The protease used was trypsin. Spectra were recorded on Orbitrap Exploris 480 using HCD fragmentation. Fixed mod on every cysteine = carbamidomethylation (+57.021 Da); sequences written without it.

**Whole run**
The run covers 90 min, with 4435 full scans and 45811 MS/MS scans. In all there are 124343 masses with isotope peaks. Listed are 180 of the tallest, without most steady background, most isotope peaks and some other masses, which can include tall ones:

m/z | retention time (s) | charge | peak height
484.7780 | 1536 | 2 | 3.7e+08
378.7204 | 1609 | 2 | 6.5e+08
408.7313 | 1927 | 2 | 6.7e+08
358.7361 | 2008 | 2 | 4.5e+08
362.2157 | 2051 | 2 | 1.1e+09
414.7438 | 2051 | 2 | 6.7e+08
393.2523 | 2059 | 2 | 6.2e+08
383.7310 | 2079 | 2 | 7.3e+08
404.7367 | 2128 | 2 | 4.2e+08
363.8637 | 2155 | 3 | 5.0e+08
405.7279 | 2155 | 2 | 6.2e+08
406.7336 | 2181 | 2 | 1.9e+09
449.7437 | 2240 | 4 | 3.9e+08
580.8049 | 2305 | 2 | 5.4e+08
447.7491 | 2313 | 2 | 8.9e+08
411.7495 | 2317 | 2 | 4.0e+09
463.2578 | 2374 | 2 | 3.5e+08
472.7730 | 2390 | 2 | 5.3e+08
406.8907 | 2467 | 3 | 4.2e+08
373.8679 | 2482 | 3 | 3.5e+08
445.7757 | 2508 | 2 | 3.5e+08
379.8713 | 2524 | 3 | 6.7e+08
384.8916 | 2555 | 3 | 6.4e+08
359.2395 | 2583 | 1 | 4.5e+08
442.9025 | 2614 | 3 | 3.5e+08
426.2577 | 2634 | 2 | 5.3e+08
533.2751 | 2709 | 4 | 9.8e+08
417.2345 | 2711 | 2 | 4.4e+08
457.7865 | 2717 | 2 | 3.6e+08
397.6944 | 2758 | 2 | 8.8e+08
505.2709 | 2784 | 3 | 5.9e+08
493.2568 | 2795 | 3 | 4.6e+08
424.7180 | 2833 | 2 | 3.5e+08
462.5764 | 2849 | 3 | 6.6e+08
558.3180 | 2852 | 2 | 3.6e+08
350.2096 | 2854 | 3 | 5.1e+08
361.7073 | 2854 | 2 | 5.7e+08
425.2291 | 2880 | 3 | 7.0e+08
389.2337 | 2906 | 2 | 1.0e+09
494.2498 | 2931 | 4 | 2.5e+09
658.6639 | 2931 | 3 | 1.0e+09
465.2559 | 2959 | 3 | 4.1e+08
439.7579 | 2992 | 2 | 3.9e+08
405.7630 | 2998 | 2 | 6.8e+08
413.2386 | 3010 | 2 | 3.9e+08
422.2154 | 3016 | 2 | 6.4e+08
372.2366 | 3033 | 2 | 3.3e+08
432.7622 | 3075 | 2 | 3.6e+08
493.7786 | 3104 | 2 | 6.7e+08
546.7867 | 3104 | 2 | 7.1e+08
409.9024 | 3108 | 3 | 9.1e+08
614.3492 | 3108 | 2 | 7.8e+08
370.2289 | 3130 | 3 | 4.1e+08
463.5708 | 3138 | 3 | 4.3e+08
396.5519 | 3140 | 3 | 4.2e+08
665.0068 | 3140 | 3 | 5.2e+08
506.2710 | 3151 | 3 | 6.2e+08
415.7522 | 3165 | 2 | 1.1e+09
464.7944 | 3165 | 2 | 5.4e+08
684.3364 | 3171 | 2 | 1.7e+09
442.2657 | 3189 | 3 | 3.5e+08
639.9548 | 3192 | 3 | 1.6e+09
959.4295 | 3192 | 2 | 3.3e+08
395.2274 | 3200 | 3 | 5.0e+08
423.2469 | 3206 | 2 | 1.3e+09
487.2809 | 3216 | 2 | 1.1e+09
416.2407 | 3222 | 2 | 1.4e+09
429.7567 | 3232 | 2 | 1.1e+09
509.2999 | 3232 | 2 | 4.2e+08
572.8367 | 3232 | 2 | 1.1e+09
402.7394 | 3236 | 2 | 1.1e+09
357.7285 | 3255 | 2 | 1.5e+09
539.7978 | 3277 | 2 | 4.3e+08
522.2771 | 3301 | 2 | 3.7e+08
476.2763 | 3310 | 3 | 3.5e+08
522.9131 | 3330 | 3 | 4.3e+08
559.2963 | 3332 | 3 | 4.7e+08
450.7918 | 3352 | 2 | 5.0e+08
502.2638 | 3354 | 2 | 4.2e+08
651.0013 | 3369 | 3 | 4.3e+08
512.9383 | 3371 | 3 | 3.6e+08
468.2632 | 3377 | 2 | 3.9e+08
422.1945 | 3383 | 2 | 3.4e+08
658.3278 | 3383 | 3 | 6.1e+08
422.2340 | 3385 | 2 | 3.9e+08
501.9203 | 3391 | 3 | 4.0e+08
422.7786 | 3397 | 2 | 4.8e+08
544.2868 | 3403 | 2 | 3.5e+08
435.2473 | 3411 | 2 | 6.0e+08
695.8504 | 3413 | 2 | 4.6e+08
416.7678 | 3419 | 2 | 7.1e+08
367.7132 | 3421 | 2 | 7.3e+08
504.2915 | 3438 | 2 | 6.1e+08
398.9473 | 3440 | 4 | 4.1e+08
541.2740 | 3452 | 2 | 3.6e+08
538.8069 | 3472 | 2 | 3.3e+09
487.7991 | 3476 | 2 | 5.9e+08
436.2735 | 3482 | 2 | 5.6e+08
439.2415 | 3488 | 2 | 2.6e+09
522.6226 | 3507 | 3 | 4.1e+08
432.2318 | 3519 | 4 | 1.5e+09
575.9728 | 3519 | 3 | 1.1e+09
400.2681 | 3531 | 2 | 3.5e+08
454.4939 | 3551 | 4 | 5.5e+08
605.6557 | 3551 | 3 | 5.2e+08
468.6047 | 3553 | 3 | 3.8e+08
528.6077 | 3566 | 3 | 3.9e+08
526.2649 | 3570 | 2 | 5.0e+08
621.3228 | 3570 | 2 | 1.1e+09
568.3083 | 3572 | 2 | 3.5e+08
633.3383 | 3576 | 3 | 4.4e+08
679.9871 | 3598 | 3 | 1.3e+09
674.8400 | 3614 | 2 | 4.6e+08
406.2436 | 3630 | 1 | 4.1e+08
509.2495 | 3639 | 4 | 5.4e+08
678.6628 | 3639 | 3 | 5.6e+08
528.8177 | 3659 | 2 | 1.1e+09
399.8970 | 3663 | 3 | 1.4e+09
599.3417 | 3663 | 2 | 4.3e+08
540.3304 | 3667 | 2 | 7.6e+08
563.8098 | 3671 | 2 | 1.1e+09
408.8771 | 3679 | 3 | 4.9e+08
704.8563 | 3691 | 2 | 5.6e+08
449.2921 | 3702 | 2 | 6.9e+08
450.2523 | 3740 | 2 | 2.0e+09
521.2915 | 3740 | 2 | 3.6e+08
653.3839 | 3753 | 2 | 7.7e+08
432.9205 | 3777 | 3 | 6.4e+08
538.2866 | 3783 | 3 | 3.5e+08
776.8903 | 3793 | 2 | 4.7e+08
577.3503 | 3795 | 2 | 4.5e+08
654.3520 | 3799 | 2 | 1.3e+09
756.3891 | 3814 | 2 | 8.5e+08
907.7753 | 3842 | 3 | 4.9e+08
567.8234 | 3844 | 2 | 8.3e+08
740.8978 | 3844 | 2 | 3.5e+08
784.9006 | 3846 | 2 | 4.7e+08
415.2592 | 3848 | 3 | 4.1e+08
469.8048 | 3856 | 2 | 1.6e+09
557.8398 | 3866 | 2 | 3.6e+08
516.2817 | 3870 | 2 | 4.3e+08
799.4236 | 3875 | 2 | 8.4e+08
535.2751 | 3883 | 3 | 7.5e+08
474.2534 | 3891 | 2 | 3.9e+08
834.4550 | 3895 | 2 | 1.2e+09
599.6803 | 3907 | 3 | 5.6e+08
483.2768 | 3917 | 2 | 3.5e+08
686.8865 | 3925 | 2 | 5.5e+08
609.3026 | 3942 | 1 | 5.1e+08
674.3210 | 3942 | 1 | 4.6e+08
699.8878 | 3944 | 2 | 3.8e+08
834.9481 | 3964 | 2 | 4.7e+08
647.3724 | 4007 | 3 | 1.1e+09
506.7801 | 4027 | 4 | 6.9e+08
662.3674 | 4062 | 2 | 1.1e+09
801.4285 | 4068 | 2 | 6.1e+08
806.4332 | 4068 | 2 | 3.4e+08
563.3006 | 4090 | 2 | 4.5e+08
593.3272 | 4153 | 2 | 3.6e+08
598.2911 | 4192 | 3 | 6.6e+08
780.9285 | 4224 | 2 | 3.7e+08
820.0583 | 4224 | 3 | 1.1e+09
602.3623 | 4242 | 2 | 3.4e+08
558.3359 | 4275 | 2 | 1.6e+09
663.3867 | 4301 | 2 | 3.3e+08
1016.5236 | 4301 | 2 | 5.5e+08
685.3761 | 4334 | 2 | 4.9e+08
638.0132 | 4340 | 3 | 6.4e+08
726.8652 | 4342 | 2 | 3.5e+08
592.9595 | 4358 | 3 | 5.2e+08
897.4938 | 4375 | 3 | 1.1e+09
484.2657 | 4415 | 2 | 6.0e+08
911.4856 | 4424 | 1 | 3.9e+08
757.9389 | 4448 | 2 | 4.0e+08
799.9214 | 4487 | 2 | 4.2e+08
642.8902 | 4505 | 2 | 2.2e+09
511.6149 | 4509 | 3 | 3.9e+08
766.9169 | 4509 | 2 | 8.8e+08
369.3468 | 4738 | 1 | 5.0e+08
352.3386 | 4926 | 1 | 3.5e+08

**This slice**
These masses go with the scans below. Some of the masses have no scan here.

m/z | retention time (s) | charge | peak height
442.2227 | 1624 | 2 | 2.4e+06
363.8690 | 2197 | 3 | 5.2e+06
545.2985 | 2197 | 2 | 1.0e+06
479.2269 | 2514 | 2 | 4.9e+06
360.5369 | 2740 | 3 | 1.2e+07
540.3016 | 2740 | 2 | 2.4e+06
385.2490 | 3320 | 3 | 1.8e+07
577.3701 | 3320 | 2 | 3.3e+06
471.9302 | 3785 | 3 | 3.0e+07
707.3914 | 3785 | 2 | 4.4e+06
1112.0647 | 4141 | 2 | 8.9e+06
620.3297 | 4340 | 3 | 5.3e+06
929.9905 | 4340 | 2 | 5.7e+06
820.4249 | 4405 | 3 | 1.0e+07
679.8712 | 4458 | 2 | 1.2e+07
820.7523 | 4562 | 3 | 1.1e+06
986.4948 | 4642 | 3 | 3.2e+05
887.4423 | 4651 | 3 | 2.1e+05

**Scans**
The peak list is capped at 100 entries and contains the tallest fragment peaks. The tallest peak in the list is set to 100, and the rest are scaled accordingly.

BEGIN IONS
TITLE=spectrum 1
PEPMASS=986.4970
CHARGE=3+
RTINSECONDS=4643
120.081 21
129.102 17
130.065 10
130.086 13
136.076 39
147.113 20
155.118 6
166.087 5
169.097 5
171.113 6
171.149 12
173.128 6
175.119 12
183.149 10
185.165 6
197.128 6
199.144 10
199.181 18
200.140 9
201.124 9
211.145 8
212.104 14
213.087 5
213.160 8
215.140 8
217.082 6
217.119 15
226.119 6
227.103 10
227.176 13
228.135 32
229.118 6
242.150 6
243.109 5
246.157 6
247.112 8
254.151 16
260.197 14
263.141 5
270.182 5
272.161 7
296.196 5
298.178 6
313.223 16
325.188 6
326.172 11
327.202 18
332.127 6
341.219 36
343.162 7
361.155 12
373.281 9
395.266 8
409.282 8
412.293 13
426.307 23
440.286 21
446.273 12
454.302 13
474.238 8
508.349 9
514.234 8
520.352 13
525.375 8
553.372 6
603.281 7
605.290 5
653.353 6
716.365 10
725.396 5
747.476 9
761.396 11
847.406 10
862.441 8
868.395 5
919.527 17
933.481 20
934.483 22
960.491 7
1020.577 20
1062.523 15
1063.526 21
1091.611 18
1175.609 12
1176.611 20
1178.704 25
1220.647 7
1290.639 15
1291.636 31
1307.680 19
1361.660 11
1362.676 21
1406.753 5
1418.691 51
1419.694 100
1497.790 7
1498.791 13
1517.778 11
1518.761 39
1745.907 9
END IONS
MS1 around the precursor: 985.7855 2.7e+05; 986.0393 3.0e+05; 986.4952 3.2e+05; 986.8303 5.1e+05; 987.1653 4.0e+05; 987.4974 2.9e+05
Suggested sequence: ASLMEALMLNQEGYVSEATGDNIFIIK - 99%
Peak annotations: 147.11 [y1], 260.20 [y2], 373.28 [y3], 520.35 [y4], 747.48 [y6], 919.53 [y8], 1020.58 [y9], 1091.61 [y10], 1220.65 [y11], 1307.68 [y12], 1406.75 [y13], 272.16 [b3], 603.28 [b6], 716.37 [b7], 847.41 [b8], 960.49 [b9], 129.10 [y1-H2O], 130.09 [y1-NH3], 254.15 [b3-H2O], 514.23 [b5-H2O], 332.13 [internal MEA], 343.16 [internal DNI], 120.08 [imm F], 136.08 [imm Y]

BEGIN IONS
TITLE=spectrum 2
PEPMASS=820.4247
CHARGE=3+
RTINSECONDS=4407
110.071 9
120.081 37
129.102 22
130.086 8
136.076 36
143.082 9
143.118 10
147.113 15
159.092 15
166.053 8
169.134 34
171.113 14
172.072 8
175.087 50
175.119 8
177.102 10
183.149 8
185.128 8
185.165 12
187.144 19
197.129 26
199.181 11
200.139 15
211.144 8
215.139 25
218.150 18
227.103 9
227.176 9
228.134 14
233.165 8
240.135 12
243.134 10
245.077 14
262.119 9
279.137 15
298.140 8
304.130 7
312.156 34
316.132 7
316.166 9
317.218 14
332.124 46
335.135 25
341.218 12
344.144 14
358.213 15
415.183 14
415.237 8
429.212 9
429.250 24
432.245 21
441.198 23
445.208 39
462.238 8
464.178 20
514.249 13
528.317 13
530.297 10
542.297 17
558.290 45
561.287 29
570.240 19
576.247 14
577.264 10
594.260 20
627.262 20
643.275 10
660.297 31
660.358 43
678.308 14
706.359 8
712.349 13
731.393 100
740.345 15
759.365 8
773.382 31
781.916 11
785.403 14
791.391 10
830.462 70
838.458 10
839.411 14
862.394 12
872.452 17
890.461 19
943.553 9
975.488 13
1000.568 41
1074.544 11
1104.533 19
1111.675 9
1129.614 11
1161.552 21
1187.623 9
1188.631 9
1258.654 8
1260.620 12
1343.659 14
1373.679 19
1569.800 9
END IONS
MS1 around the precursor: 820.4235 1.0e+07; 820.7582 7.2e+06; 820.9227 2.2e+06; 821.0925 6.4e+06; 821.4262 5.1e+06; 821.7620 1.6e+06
Suggested sequence: NGYELTIVPVDEEGLVAVEDVAK - 99%
Peak annotations: 147.11 [y1], 218.15 [y2], 317.22 [y3], 432.25 [y4], 561.29 [y5], 660.36 [y6], 731.39 [y7], 830.46 [y8], 943.55 [y9], 1000.57 [y10], 1129.61 [y11], 1258.65 [y12], 1373.68 [y13], 1569.80 [y15], 785.40 [y15 2+], 172.07 [b2], 335.14 [b3], 464.18 [b4], 577.26 [b5], 678.31 [b6], 791.39 [b7], 890.46 [b8], 129.10 [y1-H2O], 130.09 [y1-NH3], 200.14 [y2-H2O], 660.30 [b6-H2O], 773.38 [b7-H2O], 872.45 [b8-H2O], 312.16 [internal PVD], 341.22 [internal GLVA], 344.14 [internal VDE], 415.18 [internal AVED], 441.20 [internal PVDE], 570.24 [internal PVDEE], 627.26 [internal PVDEEG], 136.08 [imm Y]

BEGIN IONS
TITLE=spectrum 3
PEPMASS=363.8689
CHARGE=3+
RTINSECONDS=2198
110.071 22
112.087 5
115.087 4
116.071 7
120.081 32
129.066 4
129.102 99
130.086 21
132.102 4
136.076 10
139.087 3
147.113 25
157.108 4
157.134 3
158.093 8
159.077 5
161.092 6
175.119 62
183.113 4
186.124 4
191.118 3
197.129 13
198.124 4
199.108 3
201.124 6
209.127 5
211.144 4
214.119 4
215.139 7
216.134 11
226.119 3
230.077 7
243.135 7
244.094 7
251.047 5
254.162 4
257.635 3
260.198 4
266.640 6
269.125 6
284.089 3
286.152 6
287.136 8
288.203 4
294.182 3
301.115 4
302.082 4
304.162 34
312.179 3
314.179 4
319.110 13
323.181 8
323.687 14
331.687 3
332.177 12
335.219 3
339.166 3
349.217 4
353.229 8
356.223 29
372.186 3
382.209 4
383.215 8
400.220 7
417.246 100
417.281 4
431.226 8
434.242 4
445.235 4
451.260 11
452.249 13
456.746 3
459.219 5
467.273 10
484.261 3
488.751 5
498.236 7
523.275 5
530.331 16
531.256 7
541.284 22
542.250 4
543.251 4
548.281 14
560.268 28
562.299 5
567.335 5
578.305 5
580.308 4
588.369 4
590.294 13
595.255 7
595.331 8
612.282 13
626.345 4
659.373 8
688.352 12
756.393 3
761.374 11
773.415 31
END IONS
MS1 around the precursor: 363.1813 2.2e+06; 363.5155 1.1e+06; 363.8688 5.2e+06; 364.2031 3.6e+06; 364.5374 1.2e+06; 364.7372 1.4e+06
Suggested sequence: TSKNEILER - 99%
Peak annotations: 175.12 [y1], 304.16 [y2], 417.25 [y3], 209.13 [y3 2+], 530.33 [y4], 659.37 [y5], 773.42 [y6], 451.26 [y7 2+], 431.23 [b4], 560.27 [b5], 157.11 [y1-H2O], 158.09 [y1-NH3], 286.15 [y2-H2O], 287.14 [y2-NH3], 400.22 [y3-NH3], 756.39 [y6-NH3], 161.09 [a2], 372.19 [internal KNE], 459.22 [internal SKNE], 112.09 [imm R-NH3]

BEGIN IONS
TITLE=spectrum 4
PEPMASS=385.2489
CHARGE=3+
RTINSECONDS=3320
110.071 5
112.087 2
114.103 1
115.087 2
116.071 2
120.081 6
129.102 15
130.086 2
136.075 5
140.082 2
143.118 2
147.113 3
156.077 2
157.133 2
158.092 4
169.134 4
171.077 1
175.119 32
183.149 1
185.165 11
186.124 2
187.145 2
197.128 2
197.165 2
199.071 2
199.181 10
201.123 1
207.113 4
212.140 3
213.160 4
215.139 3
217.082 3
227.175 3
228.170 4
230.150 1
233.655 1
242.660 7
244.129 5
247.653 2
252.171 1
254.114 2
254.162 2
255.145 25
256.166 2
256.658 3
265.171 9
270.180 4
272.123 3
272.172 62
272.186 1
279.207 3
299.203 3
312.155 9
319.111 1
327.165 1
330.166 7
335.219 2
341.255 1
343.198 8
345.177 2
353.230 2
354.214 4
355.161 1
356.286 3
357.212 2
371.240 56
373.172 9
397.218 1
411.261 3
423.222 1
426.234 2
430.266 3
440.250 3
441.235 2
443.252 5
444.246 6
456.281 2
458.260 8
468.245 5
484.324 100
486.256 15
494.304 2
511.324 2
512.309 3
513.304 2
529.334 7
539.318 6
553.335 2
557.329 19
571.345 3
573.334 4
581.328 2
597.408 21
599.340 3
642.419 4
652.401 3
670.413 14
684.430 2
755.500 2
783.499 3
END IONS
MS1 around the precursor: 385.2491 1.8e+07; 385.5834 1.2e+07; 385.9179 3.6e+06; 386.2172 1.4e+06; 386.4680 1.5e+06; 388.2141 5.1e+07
Suggested sequence: VKDTLLIVPR - 98%
Peak annotations: 175.12 [y1], 272.17 [y2], 371.24 [y3], 186.12 [y3 2+], 484.32 [y4], 597.41 [y5], 228.17 [b2], 343.20 [b3], 444.25 [b4], 557.33 [b5], 670.41 [b6], 783.50 [b7], 158.09 [y1-NH3], 254.16 [y2-H2O], 255.15 [y2-NH3], 353.23 [y3-H2O], 354.21 [y3-NH3], 426.23 [b4-H2O], 539.32 [b5-H2O], 652.40 [b6-H2O], 529.33 [a5], 642.42 [a6], 755.50 [a7], 169.13 [internal VP-CO], 185.17 [internal IV-CO], 187.15 [internal TL-CO], 197.13 [internal VP], 199.07 [internal DT-H2O], 199.18 [internal LL-CO], 213.16 [internal IV], 215.14 [internal TL], 217.08 [internal DT], 227.18 [internal LL], 244.13 [internal KD], 312.16 [internal DTL-H2O], 327.17 [internal KDT-H2O], 330.17 [internal DTL], 345.18 [internal KDT], 443.25 [internal DTLL], 458.26 [internal KDTL], 112.09 [imm R-NH3]

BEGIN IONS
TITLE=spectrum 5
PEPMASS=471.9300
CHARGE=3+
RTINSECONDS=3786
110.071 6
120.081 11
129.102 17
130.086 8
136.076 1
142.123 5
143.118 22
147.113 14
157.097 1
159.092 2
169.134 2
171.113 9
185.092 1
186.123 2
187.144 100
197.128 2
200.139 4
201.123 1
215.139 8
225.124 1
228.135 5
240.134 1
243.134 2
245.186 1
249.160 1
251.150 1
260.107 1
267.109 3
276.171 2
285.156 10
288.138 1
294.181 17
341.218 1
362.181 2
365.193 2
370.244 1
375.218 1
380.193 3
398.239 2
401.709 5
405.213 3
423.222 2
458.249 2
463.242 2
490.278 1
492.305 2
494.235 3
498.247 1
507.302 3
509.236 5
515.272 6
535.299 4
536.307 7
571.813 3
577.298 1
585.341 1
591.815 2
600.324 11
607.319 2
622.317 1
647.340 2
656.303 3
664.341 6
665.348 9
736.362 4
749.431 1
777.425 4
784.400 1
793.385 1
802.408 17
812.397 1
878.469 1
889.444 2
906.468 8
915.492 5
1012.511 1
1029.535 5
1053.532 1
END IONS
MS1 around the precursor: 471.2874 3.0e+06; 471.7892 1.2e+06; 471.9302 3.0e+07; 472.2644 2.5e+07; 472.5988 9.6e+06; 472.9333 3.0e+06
Suggested sequence: TIGLNLHELEFK - 99%
Peak annotations: 147.11 [y1], 294.18 [y2], 423.22 [y3], 536.31 [y4], 665.35 [y5], 802.41 [y6], 401.71 [y6 2+], 915.49 [y7], 458.25 [y7 2+], 1029.54 [y8], 515.27 [y8 2+], 571.81 [y9 2+], 600.32 [y10 2+], 215.14 [b2], 749.43 [b7], 375.22 [b7 2+], 878.47 [b8], 129.10 [y1-H2O], 130.09 [y1-NH3], 276.17 [y2-H2O], 405.21 [y3-H2O], 647.34 [y5-H2O], 784.40 [y6-H2O], 1012.51 [y8-NH3], 591.82 [y10-NH3 2+], 197.13 [b2-H2O], 187.14 [a2], 143.12 [internal IG-CO], 171.11 [internal IG], 200.14 [internal LN-CO], 225.12 [internal EL-H2O], 228.14 [internal LN], 243.13 [internal EL], 251.15 [internal LH], 267.11 [internal HE], 285.16 [internal GLN], 341.22 [internal LNL], 362.18 [internal LHE-H2O], 365.19 [internal NLH], 380.19 [internal LHE], 398.24 [internal IGLN], 494.24 [internal NLHE], 509.24 [internal HELE], 110.07 [imm H], 120.08 [imm F]

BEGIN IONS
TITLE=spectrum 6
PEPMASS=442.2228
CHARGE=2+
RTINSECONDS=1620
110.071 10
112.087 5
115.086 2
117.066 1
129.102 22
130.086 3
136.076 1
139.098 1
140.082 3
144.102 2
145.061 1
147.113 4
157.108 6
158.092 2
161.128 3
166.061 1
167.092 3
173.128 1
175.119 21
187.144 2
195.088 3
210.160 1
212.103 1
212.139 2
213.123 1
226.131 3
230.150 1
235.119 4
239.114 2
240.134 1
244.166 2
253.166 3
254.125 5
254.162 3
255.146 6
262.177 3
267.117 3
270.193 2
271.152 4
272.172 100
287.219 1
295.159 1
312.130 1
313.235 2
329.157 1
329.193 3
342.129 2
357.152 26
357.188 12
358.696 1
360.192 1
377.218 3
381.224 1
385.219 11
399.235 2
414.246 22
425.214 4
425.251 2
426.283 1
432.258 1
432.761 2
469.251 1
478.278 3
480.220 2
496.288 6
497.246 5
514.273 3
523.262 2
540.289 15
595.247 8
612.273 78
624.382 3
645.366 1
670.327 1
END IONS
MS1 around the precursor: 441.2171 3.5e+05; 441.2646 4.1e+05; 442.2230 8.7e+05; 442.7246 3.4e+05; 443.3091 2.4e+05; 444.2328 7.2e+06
Suggested sequence: RNPEDPR - 55%; alternatively other - 45%
Peak annotations: 175.12 [y1], 272.17 [y2], 271.15 [b2], 497.25 [b4], 612.27 [b5], 157.11 [y1-H2O], 158.09 [y1-NH3], 254.16 [y2-H2O], 255.15 [y2-NH3], 254.13 [b2-NH3], 480.22 [b4-NH3], 595.25 [b5-NH3], 469.25 [a4], 212.10 [internal NP], 342.13 [internal PED], 112.09 [imm R-NH3]

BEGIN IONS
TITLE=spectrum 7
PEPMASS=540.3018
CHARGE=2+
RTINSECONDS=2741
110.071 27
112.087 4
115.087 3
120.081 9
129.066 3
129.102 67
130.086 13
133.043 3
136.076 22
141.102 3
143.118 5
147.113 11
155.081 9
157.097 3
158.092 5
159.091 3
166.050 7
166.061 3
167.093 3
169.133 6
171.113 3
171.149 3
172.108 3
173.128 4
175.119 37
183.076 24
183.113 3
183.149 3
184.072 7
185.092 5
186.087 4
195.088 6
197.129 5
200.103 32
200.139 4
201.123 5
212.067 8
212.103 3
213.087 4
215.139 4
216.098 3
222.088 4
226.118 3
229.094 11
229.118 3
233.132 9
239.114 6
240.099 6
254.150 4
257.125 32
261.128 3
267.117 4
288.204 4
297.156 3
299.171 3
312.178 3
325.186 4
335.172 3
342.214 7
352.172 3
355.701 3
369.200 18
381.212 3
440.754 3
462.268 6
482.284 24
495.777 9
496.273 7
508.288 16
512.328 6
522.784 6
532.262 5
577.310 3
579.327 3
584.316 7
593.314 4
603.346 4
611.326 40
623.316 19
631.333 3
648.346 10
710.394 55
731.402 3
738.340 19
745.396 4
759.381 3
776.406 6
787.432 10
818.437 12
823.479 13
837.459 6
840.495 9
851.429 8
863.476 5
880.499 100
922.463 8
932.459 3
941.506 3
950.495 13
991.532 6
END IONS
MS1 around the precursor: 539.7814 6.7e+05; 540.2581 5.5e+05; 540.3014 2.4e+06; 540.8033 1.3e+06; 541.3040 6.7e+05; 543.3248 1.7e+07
Suggested sequence: AQGLVELGHR - 99%
Peak annotations: 175.12 [y1], 312.18 [y2], 369.20 [y3], 482.28 [y4], 611.33 [y5], 710.39 [y6], 355.70 [y6 2+], 823.48 [y7], 880.50 [y8], 440.75 [y8 2+], 200.10 [b2], 257.13 [b3], 158.09 [y1-NH3], 352.17 [y3-NH3], 593.31 [y5-H2O], 863.48 [y8-NH3], 991.53 [y9-NH3], 495.78 [y9-H2O 2+], 496.27 [y9-NH3 2+], 183.08 [b2-NH3], 239.11 [b3-H2O], 240.10 [b3-NH3], 172.11 [a2], 143.12 [internal GL-CO], 167.09 [internal GH-CO], 171.11 [internal GL], 186.09 [internal QG], 195.09 [internal GH], 201.12 [internal VE-CO], 229.12 [internal VE], 299.17 [internal QGL], 110.07 [imm H], 112.09 [imm R-NH3]

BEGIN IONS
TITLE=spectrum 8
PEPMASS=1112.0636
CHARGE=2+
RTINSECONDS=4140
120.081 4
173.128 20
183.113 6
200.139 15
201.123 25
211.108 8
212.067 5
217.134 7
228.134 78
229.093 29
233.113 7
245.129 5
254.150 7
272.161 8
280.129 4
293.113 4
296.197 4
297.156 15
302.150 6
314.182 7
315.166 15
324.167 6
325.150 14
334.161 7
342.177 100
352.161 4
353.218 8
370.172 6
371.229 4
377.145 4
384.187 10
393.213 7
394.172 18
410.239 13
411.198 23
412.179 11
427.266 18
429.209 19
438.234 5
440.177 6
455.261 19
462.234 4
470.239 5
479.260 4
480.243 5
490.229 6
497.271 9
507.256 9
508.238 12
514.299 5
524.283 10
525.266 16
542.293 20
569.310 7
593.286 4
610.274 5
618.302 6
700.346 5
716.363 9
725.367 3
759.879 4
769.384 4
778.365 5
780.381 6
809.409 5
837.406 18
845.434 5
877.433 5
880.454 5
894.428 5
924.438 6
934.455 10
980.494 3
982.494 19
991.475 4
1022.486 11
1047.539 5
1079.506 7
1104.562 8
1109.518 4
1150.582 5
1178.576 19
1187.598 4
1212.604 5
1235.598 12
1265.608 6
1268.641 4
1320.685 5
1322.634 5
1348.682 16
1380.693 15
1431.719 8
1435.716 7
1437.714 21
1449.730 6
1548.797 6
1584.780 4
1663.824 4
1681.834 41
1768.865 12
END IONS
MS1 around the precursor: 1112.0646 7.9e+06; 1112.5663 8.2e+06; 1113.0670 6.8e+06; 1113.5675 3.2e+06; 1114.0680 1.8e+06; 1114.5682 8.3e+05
Suggested sequence: INNLSPFGPAVMHGQGVGITVD - 99%
Peak annotations: 233.11 [y2], 334.16 [y3], 845.43 [y9], 982.49 [y10], 1212.60 [y12], 1380.69 [y14], 1437.71 [y15], 1584.78 [y16], 1681.83 [y17], 1768.87 [y18], 228.13 [b2], 342.18 [b3], 455.26 [b4], 542.29 [b5], 1435.72 [b14], 1663.82 [y17-H2O], 211.11 [b2-NH3], 324.17 [b3-H2O], 325.15 [b3-NH3], 438.23 [b4-NH3], 524.28 [b5-H2O], 525.27 [b5-NH3], 769.38 [b7-NH3], 200.14 [a2], 314.18 [a3], 427.27 [a4], 514.30 [a5], 173.13 [internal LS-CO], 183.11 [internal LS-H2O], 201.12 [internal LS], 217.13 [internal PF-CO], 229.09 [internal NN], 245.13 [internal PF], 254.15 [internal GIT-H2O], 272.16 [internal GIT], 297.16 [internal NLS-H2O], 302.15 [internal PFG], 315.17 [internal NLS], 371.23 [internal VGIT], 429.21 [internal NNLS], 470.24 [internal PFGPA], 569.31 [internal PFGPAV], 593.29 [internal PAVMHG], 120.08 [imm F]

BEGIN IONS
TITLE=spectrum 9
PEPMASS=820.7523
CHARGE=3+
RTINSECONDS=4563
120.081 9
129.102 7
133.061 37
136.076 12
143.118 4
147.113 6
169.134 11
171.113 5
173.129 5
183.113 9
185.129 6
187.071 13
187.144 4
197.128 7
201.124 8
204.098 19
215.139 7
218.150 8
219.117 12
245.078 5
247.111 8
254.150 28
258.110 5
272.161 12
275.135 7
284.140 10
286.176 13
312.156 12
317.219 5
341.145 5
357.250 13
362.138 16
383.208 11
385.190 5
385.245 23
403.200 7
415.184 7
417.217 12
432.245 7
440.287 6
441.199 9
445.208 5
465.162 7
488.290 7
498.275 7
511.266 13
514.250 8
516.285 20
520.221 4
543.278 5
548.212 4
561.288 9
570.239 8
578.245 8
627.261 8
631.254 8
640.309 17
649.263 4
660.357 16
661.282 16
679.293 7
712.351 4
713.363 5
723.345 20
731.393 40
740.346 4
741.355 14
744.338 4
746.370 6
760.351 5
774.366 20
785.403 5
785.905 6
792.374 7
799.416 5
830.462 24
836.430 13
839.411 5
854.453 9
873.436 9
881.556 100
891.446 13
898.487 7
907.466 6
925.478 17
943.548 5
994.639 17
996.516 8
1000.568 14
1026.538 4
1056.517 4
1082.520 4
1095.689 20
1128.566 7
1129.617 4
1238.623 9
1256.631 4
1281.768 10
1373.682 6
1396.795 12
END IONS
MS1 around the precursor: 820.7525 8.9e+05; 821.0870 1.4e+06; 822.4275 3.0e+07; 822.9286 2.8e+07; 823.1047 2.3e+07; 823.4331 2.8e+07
Relative to scan 2, this peptide measures about 0.98 Da heavier. Recurring here: scan 2's y6, y7, y8, y9, y10, y11, y13 and y15 2+. Shifted by that mass: scan 2's b4 to 465.16, b5 to 578.25, b6 to 679.29, b7 to 792.37, b8 to 891.45.
Suggested sequence: N(deam)GYELTIVPVDEEGLVAVEDVAK - 98%
Peak annotations: 147.11 [y1], 218.15 [y2], 317.22 [y3], 432.25 [y4], 561.29 [y5], 660.36 [y6], 731.39 [y7], 830.46 [y8], 943.55 [y9], 1000.57 [y10], 1129.62 [y11], 1373.68 [y13], 785.40 [y15 2+], 465.16 [b4], 578.25 [b5], 679.29 [b6], 792.37 [b7], 891.45 [b8], 129.10 [y1-H2O], 201.12 [y2-NH3], 543.28 [y5-H2O], 661.28 [b6-H2O], 774.37 [b7-H2O], 873.44 [b8-H2O], 312.16 [internal PVD], 415.18 [internal AVED], 441.20 [internal PVDE], 570.24 [internal PVDEE], 627.26 [internal PVDEEG], 136.08 [imm Y], 785.91 [y15 2+ M+1]

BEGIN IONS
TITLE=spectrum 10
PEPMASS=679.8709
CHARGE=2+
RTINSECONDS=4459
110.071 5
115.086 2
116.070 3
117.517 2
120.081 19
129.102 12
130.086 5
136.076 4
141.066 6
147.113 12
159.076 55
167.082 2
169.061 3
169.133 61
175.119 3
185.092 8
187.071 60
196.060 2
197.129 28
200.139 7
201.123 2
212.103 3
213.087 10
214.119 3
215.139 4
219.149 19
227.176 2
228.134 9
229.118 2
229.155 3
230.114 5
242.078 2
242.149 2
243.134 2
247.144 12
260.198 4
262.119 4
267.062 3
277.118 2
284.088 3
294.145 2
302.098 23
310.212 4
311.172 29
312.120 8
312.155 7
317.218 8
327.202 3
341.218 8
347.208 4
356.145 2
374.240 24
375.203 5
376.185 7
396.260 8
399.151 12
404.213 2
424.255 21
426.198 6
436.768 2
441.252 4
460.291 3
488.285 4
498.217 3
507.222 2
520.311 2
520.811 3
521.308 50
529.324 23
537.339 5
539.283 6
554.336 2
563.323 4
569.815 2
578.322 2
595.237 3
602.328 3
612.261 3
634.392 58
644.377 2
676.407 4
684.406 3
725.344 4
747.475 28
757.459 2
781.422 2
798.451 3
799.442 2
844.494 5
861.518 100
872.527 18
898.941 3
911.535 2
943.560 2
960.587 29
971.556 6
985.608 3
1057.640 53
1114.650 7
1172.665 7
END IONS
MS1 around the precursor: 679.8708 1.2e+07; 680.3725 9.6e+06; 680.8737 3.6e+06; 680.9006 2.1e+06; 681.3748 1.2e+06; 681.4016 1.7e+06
Suggested sequence: DADPVNIIFGGLK - 99%
Peak annotations: 147.11 [y1], 260.20 [y2], 317.22 [y3], 374.24 [y4], 521.31 [y5], 634.39 [y6], 747.48 [y7], 861.52 [y8], 960.59 [y9], 1057.64 [y10], 529.32 [y10 2+], 1172.67 [y11], 187.07 [b2], 302.10 [b3], 399.15 [b4], 498.22 [b5], 612.26 [b6], 725.34 [b7], 129.10 [y1-H2O], 130.09 [y1-NH3], 844.49 [y8-NH3], 943.56 [y9-NH3], 520.81 [y10-NH3 2+], 578.32 [y11-NH3 2+], 169.06 [b2-H2O], 284.09 [b3-H2O], 595.24 [b6-NH3], 159.08 [a2], 169.13 [internal PV-CO], 185.09 [internal DP-CO], 197.13 [internal PV], 200.14 [internal NI-CO], 213.09 [internal DP], 214.12 [internal VN], 227.18 [internal II], 228.13 [internal NI], 262.12 [internal FGG], 311.17 [internal PVN], 312.16 [internal DPV], 327.20 [internal VNI], 341.22 [internal NII], 375.20 [internal IFGG], 424.26 [internal PVNI], 426.20 [internal DPVN], 488.29 [internal NIIF], 537.34 [internal PVNII], 684.41 [internal PVNIIF], 120.08 [imm F]

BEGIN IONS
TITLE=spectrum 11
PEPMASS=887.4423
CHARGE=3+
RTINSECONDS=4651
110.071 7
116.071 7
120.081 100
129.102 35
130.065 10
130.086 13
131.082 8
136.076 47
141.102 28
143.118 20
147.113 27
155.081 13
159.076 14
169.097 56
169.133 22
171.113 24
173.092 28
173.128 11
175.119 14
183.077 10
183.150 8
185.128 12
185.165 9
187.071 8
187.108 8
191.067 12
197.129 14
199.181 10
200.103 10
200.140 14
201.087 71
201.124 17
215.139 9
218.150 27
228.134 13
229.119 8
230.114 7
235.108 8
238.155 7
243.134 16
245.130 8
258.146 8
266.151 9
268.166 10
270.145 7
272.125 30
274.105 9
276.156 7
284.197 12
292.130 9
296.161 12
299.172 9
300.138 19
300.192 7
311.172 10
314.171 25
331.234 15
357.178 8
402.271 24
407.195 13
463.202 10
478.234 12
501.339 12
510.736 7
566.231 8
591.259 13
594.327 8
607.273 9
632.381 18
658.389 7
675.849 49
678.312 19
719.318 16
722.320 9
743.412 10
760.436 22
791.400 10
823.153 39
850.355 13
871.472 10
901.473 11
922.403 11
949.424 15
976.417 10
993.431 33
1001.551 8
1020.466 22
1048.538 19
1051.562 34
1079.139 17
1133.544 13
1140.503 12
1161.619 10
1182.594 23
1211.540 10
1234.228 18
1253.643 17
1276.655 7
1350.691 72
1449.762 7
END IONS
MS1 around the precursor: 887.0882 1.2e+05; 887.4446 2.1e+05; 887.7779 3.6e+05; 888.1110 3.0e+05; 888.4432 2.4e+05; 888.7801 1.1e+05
Suggested sequence: unknown

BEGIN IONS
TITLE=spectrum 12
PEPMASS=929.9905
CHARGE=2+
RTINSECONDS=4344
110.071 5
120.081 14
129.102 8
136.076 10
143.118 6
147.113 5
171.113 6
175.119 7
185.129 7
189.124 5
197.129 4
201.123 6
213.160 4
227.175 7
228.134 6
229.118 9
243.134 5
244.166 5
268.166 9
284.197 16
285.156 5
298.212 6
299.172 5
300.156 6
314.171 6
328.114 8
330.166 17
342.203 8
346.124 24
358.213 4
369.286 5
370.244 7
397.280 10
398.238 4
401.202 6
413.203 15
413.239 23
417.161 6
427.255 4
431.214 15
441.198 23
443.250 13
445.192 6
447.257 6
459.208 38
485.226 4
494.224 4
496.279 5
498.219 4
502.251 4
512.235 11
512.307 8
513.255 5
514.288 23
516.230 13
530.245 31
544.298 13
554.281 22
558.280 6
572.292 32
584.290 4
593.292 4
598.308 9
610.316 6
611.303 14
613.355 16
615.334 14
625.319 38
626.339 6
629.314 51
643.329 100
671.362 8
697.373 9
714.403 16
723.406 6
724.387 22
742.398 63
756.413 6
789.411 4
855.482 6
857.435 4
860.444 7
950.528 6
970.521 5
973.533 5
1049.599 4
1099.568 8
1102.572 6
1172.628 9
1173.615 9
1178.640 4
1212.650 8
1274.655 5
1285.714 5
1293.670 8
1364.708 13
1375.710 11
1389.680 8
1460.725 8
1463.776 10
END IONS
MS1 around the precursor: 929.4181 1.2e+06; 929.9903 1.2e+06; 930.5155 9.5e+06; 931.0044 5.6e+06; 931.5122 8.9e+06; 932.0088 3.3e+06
Suggested sequence: ATILADTAELAESIDVAR - 99%
Peak annotations: 175.12 [y1], 789.41 [y7], 860.44 [y8], 973.53 [y9], 1102.57 [y10], 1173.62 [y11], 1274.66 [y12], 1389.68 [y13], 1460.73 [y14], 629.31 [y12-NH3 2+], 268.17 [b3-H2O]

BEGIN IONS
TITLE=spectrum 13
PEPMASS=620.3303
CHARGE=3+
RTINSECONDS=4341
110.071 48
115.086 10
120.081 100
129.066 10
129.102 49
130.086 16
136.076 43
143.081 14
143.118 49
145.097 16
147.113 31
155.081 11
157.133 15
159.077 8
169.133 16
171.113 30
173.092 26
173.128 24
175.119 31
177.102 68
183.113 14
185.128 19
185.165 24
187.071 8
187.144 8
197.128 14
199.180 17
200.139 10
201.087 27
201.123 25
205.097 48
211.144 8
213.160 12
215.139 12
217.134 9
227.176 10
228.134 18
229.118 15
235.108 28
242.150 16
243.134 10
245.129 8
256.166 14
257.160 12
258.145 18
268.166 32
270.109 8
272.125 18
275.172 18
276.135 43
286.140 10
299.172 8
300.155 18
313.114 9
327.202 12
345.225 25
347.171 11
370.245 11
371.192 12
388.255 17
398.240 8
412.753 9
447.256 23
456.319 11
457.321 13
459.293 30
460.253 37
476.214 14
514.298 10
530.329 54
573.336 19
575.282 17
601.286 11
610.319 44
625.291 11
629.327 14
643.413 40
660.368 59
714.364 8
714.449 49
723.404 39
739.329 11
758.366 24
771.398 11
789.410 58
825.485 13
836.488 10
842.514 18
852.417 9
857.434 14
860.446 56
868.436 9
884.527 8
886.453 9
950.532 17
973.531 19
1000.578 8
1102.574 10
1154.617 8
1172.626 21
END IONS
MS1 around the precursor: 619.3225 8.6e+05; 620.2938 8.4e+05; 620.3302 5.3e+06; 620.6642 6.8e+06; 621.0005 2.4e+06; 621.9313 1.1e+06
The same neutral mass as scan 12, at another charge and at about the same time. The peaks in common include scan 12's y1, y7, y8, y9 and y10.
Suggested sequence: ATILADTAELAESIDVAR - 99%
Peak annotations: 175.12 [y1], 345.23 [y3], 460.25 [y4], 573.34 [y5], 660.37 [y6], 789.41 [y7], 860.45 [y8], 973.53 [y9], 1102.57 [y10], 173.09 [b2], 886.45 [b9], 771.40 [y7-H2O], 155.08 [b2-H2O], 268.17 [b3-H2O], 868.44 [b9-H2O], 145.10 [a2], 286.14 [internal DVA], 300.16 [internal LAD]

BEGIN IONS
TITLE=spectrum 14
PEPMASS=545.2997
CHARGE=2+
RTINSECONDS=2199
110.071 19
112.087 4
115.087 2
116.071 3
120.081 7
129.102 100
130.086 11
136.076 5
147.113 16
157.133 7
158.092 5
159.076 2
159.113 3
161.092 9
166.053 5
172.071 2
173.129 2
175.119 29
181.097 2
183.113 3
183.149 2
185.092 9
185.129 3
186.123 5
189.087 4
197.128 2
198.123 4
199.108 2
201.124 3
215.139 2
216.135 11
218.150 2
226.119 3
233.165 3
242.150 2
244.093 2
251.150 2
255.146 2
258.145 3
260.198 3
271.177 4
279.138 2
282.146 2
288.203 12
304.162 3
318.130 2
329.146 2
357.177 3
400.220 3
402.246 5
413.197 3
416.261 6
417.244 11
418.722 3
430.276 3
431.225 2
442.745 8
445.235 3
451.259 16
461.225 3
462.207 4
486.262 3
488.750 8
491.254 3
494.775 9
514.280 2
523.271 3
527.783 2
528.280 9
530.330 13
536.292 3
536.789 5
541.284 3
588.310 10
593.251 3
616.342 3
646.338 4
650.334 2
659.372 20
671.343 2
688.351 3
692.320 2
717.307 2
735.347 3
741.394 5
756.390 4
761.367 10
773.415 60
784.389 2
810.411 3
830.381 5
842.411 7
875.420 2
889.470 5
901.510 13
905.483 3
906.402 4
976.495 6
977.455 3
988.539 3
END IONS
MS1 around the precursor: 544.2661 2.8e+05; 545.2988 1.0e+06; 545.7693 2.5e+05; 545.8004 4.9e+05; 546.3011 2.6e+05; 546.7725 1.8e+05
Same neutral mass as scan 3, at another charge and at about the same time. Shared peaks include that scan's b4, y1, y2, y3, y4, y5, y6 and y7 2+.
Suggested sequence: TSKNEILER - 99%
Peak annotations: 175.12 [y1], 304.16 [y2], 417.24 [y3], 530.33 [y4], 659.37 [y5], 773.42 [y6], 901.51 [y7], 451.26 [y7 2+], 988.54 [y8], 494.78 [y8 2+], 189.09 [b2], 431.23 [b4], 158.09 [y1-NH3], 400.22 [y3-NH3], 756.39 [y6-NH3], 442.75 [y7-NH3 2+], 486.26 [y8-NH3 2+], 161.09 [a2], 536.29 [precursor-H2O 2+], 536.79 [precursor-NH3 2+], 357.18 [internal NEI], 112.09 [imm R-NH3]

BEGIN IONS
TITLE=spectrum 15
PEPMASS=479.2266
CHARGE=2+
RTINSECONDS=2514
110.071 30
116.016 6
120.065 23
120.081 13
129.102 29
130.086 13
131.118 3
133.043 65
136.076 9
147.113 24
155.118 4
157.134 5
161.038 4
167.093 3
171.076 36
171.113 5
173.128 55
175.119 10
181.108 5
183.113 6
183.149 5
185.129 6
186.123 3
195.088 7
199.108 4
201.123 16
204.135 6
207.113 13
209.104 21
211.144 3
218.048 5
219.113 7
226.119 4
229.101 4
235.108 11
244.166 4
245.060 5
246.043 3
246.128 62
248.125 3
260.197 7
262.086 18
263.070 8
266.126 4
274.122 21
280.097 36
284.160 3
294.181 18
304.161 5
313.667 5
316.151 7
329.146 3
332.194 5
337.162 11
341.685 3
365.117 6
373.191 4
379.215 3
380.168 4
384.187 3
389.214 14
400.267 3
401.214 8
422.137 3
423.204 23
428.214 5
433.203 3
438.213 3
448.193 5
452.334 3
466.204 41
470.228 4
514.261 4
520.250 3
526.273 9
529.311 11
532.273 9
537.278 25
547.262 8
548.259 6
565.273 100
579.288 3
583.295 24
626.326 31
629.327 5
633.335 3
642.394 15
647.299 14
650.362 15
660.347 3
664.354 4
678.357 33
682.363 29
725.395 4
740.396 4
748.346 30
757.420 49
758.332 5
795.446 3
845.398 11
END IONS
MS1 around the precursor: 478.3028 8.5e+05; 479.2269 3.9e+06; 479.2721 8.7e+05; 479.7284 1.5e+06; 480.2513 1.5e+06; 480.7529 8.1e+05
Suggested sequence: HAGAEVICT - 99%
Peak annotations: 120.07 [y1], 280.10 [y2], 209.10 [b2], 266.13 [b3], 337.16 [b4], 466.20 [b5], 565.27 [b6], 678.36 [b7], 262.09 [y2-H2O], 448.19 [b5-H2O], 547.26 [b6-H2O], 660.35 [b7-H2O], 181.11 [a2], 438.21 [a5], 537.28 [a6], 650.36 [a7], 329.15 [internal AGAE], 373.19 [internal VIC], 110.07 [imm H], 133.04 [imm C(cam)]

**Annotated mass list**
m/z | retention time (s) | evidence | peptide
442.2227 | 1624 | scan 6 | RNPEDPR (uncertain)
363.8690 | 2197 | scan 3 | TSKNEILER
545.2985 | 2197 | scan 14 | TSKNEILER
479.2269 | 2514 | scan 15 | HAGAEVICT
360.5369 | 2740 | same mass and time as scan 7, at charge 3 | AQGLVELGHR
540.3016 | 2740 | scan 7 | AQGLVELGHR
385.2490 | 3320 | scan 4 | VKDTLLIVPR
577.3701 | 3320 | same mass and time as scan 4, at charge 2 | VKDTLLIVPR
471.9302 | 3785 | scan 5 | TIGLNLHELEFK
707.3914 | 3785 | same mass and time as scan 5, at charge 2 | TIGLNLHELEFK
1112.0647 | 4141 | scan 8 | INNLSPFGPAVMHGQGVGITVD
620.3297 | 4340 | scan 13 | ATILADTAELAESIDVAR
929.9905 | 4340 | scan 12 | ATILADTAELAESIDVAR
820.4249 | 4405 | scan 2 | NGYELTIVPVDEEGLVAVEDVAK
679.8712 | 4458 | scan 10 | DADPVNIIFGGLK
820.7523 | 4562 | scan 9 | N(deam)GYELTIVPVDEEGLVAVEDVAK
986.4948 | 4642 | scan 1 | ASLMEALMLNQEGYVSEATGDNIFIIK
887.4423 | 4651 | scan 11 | no label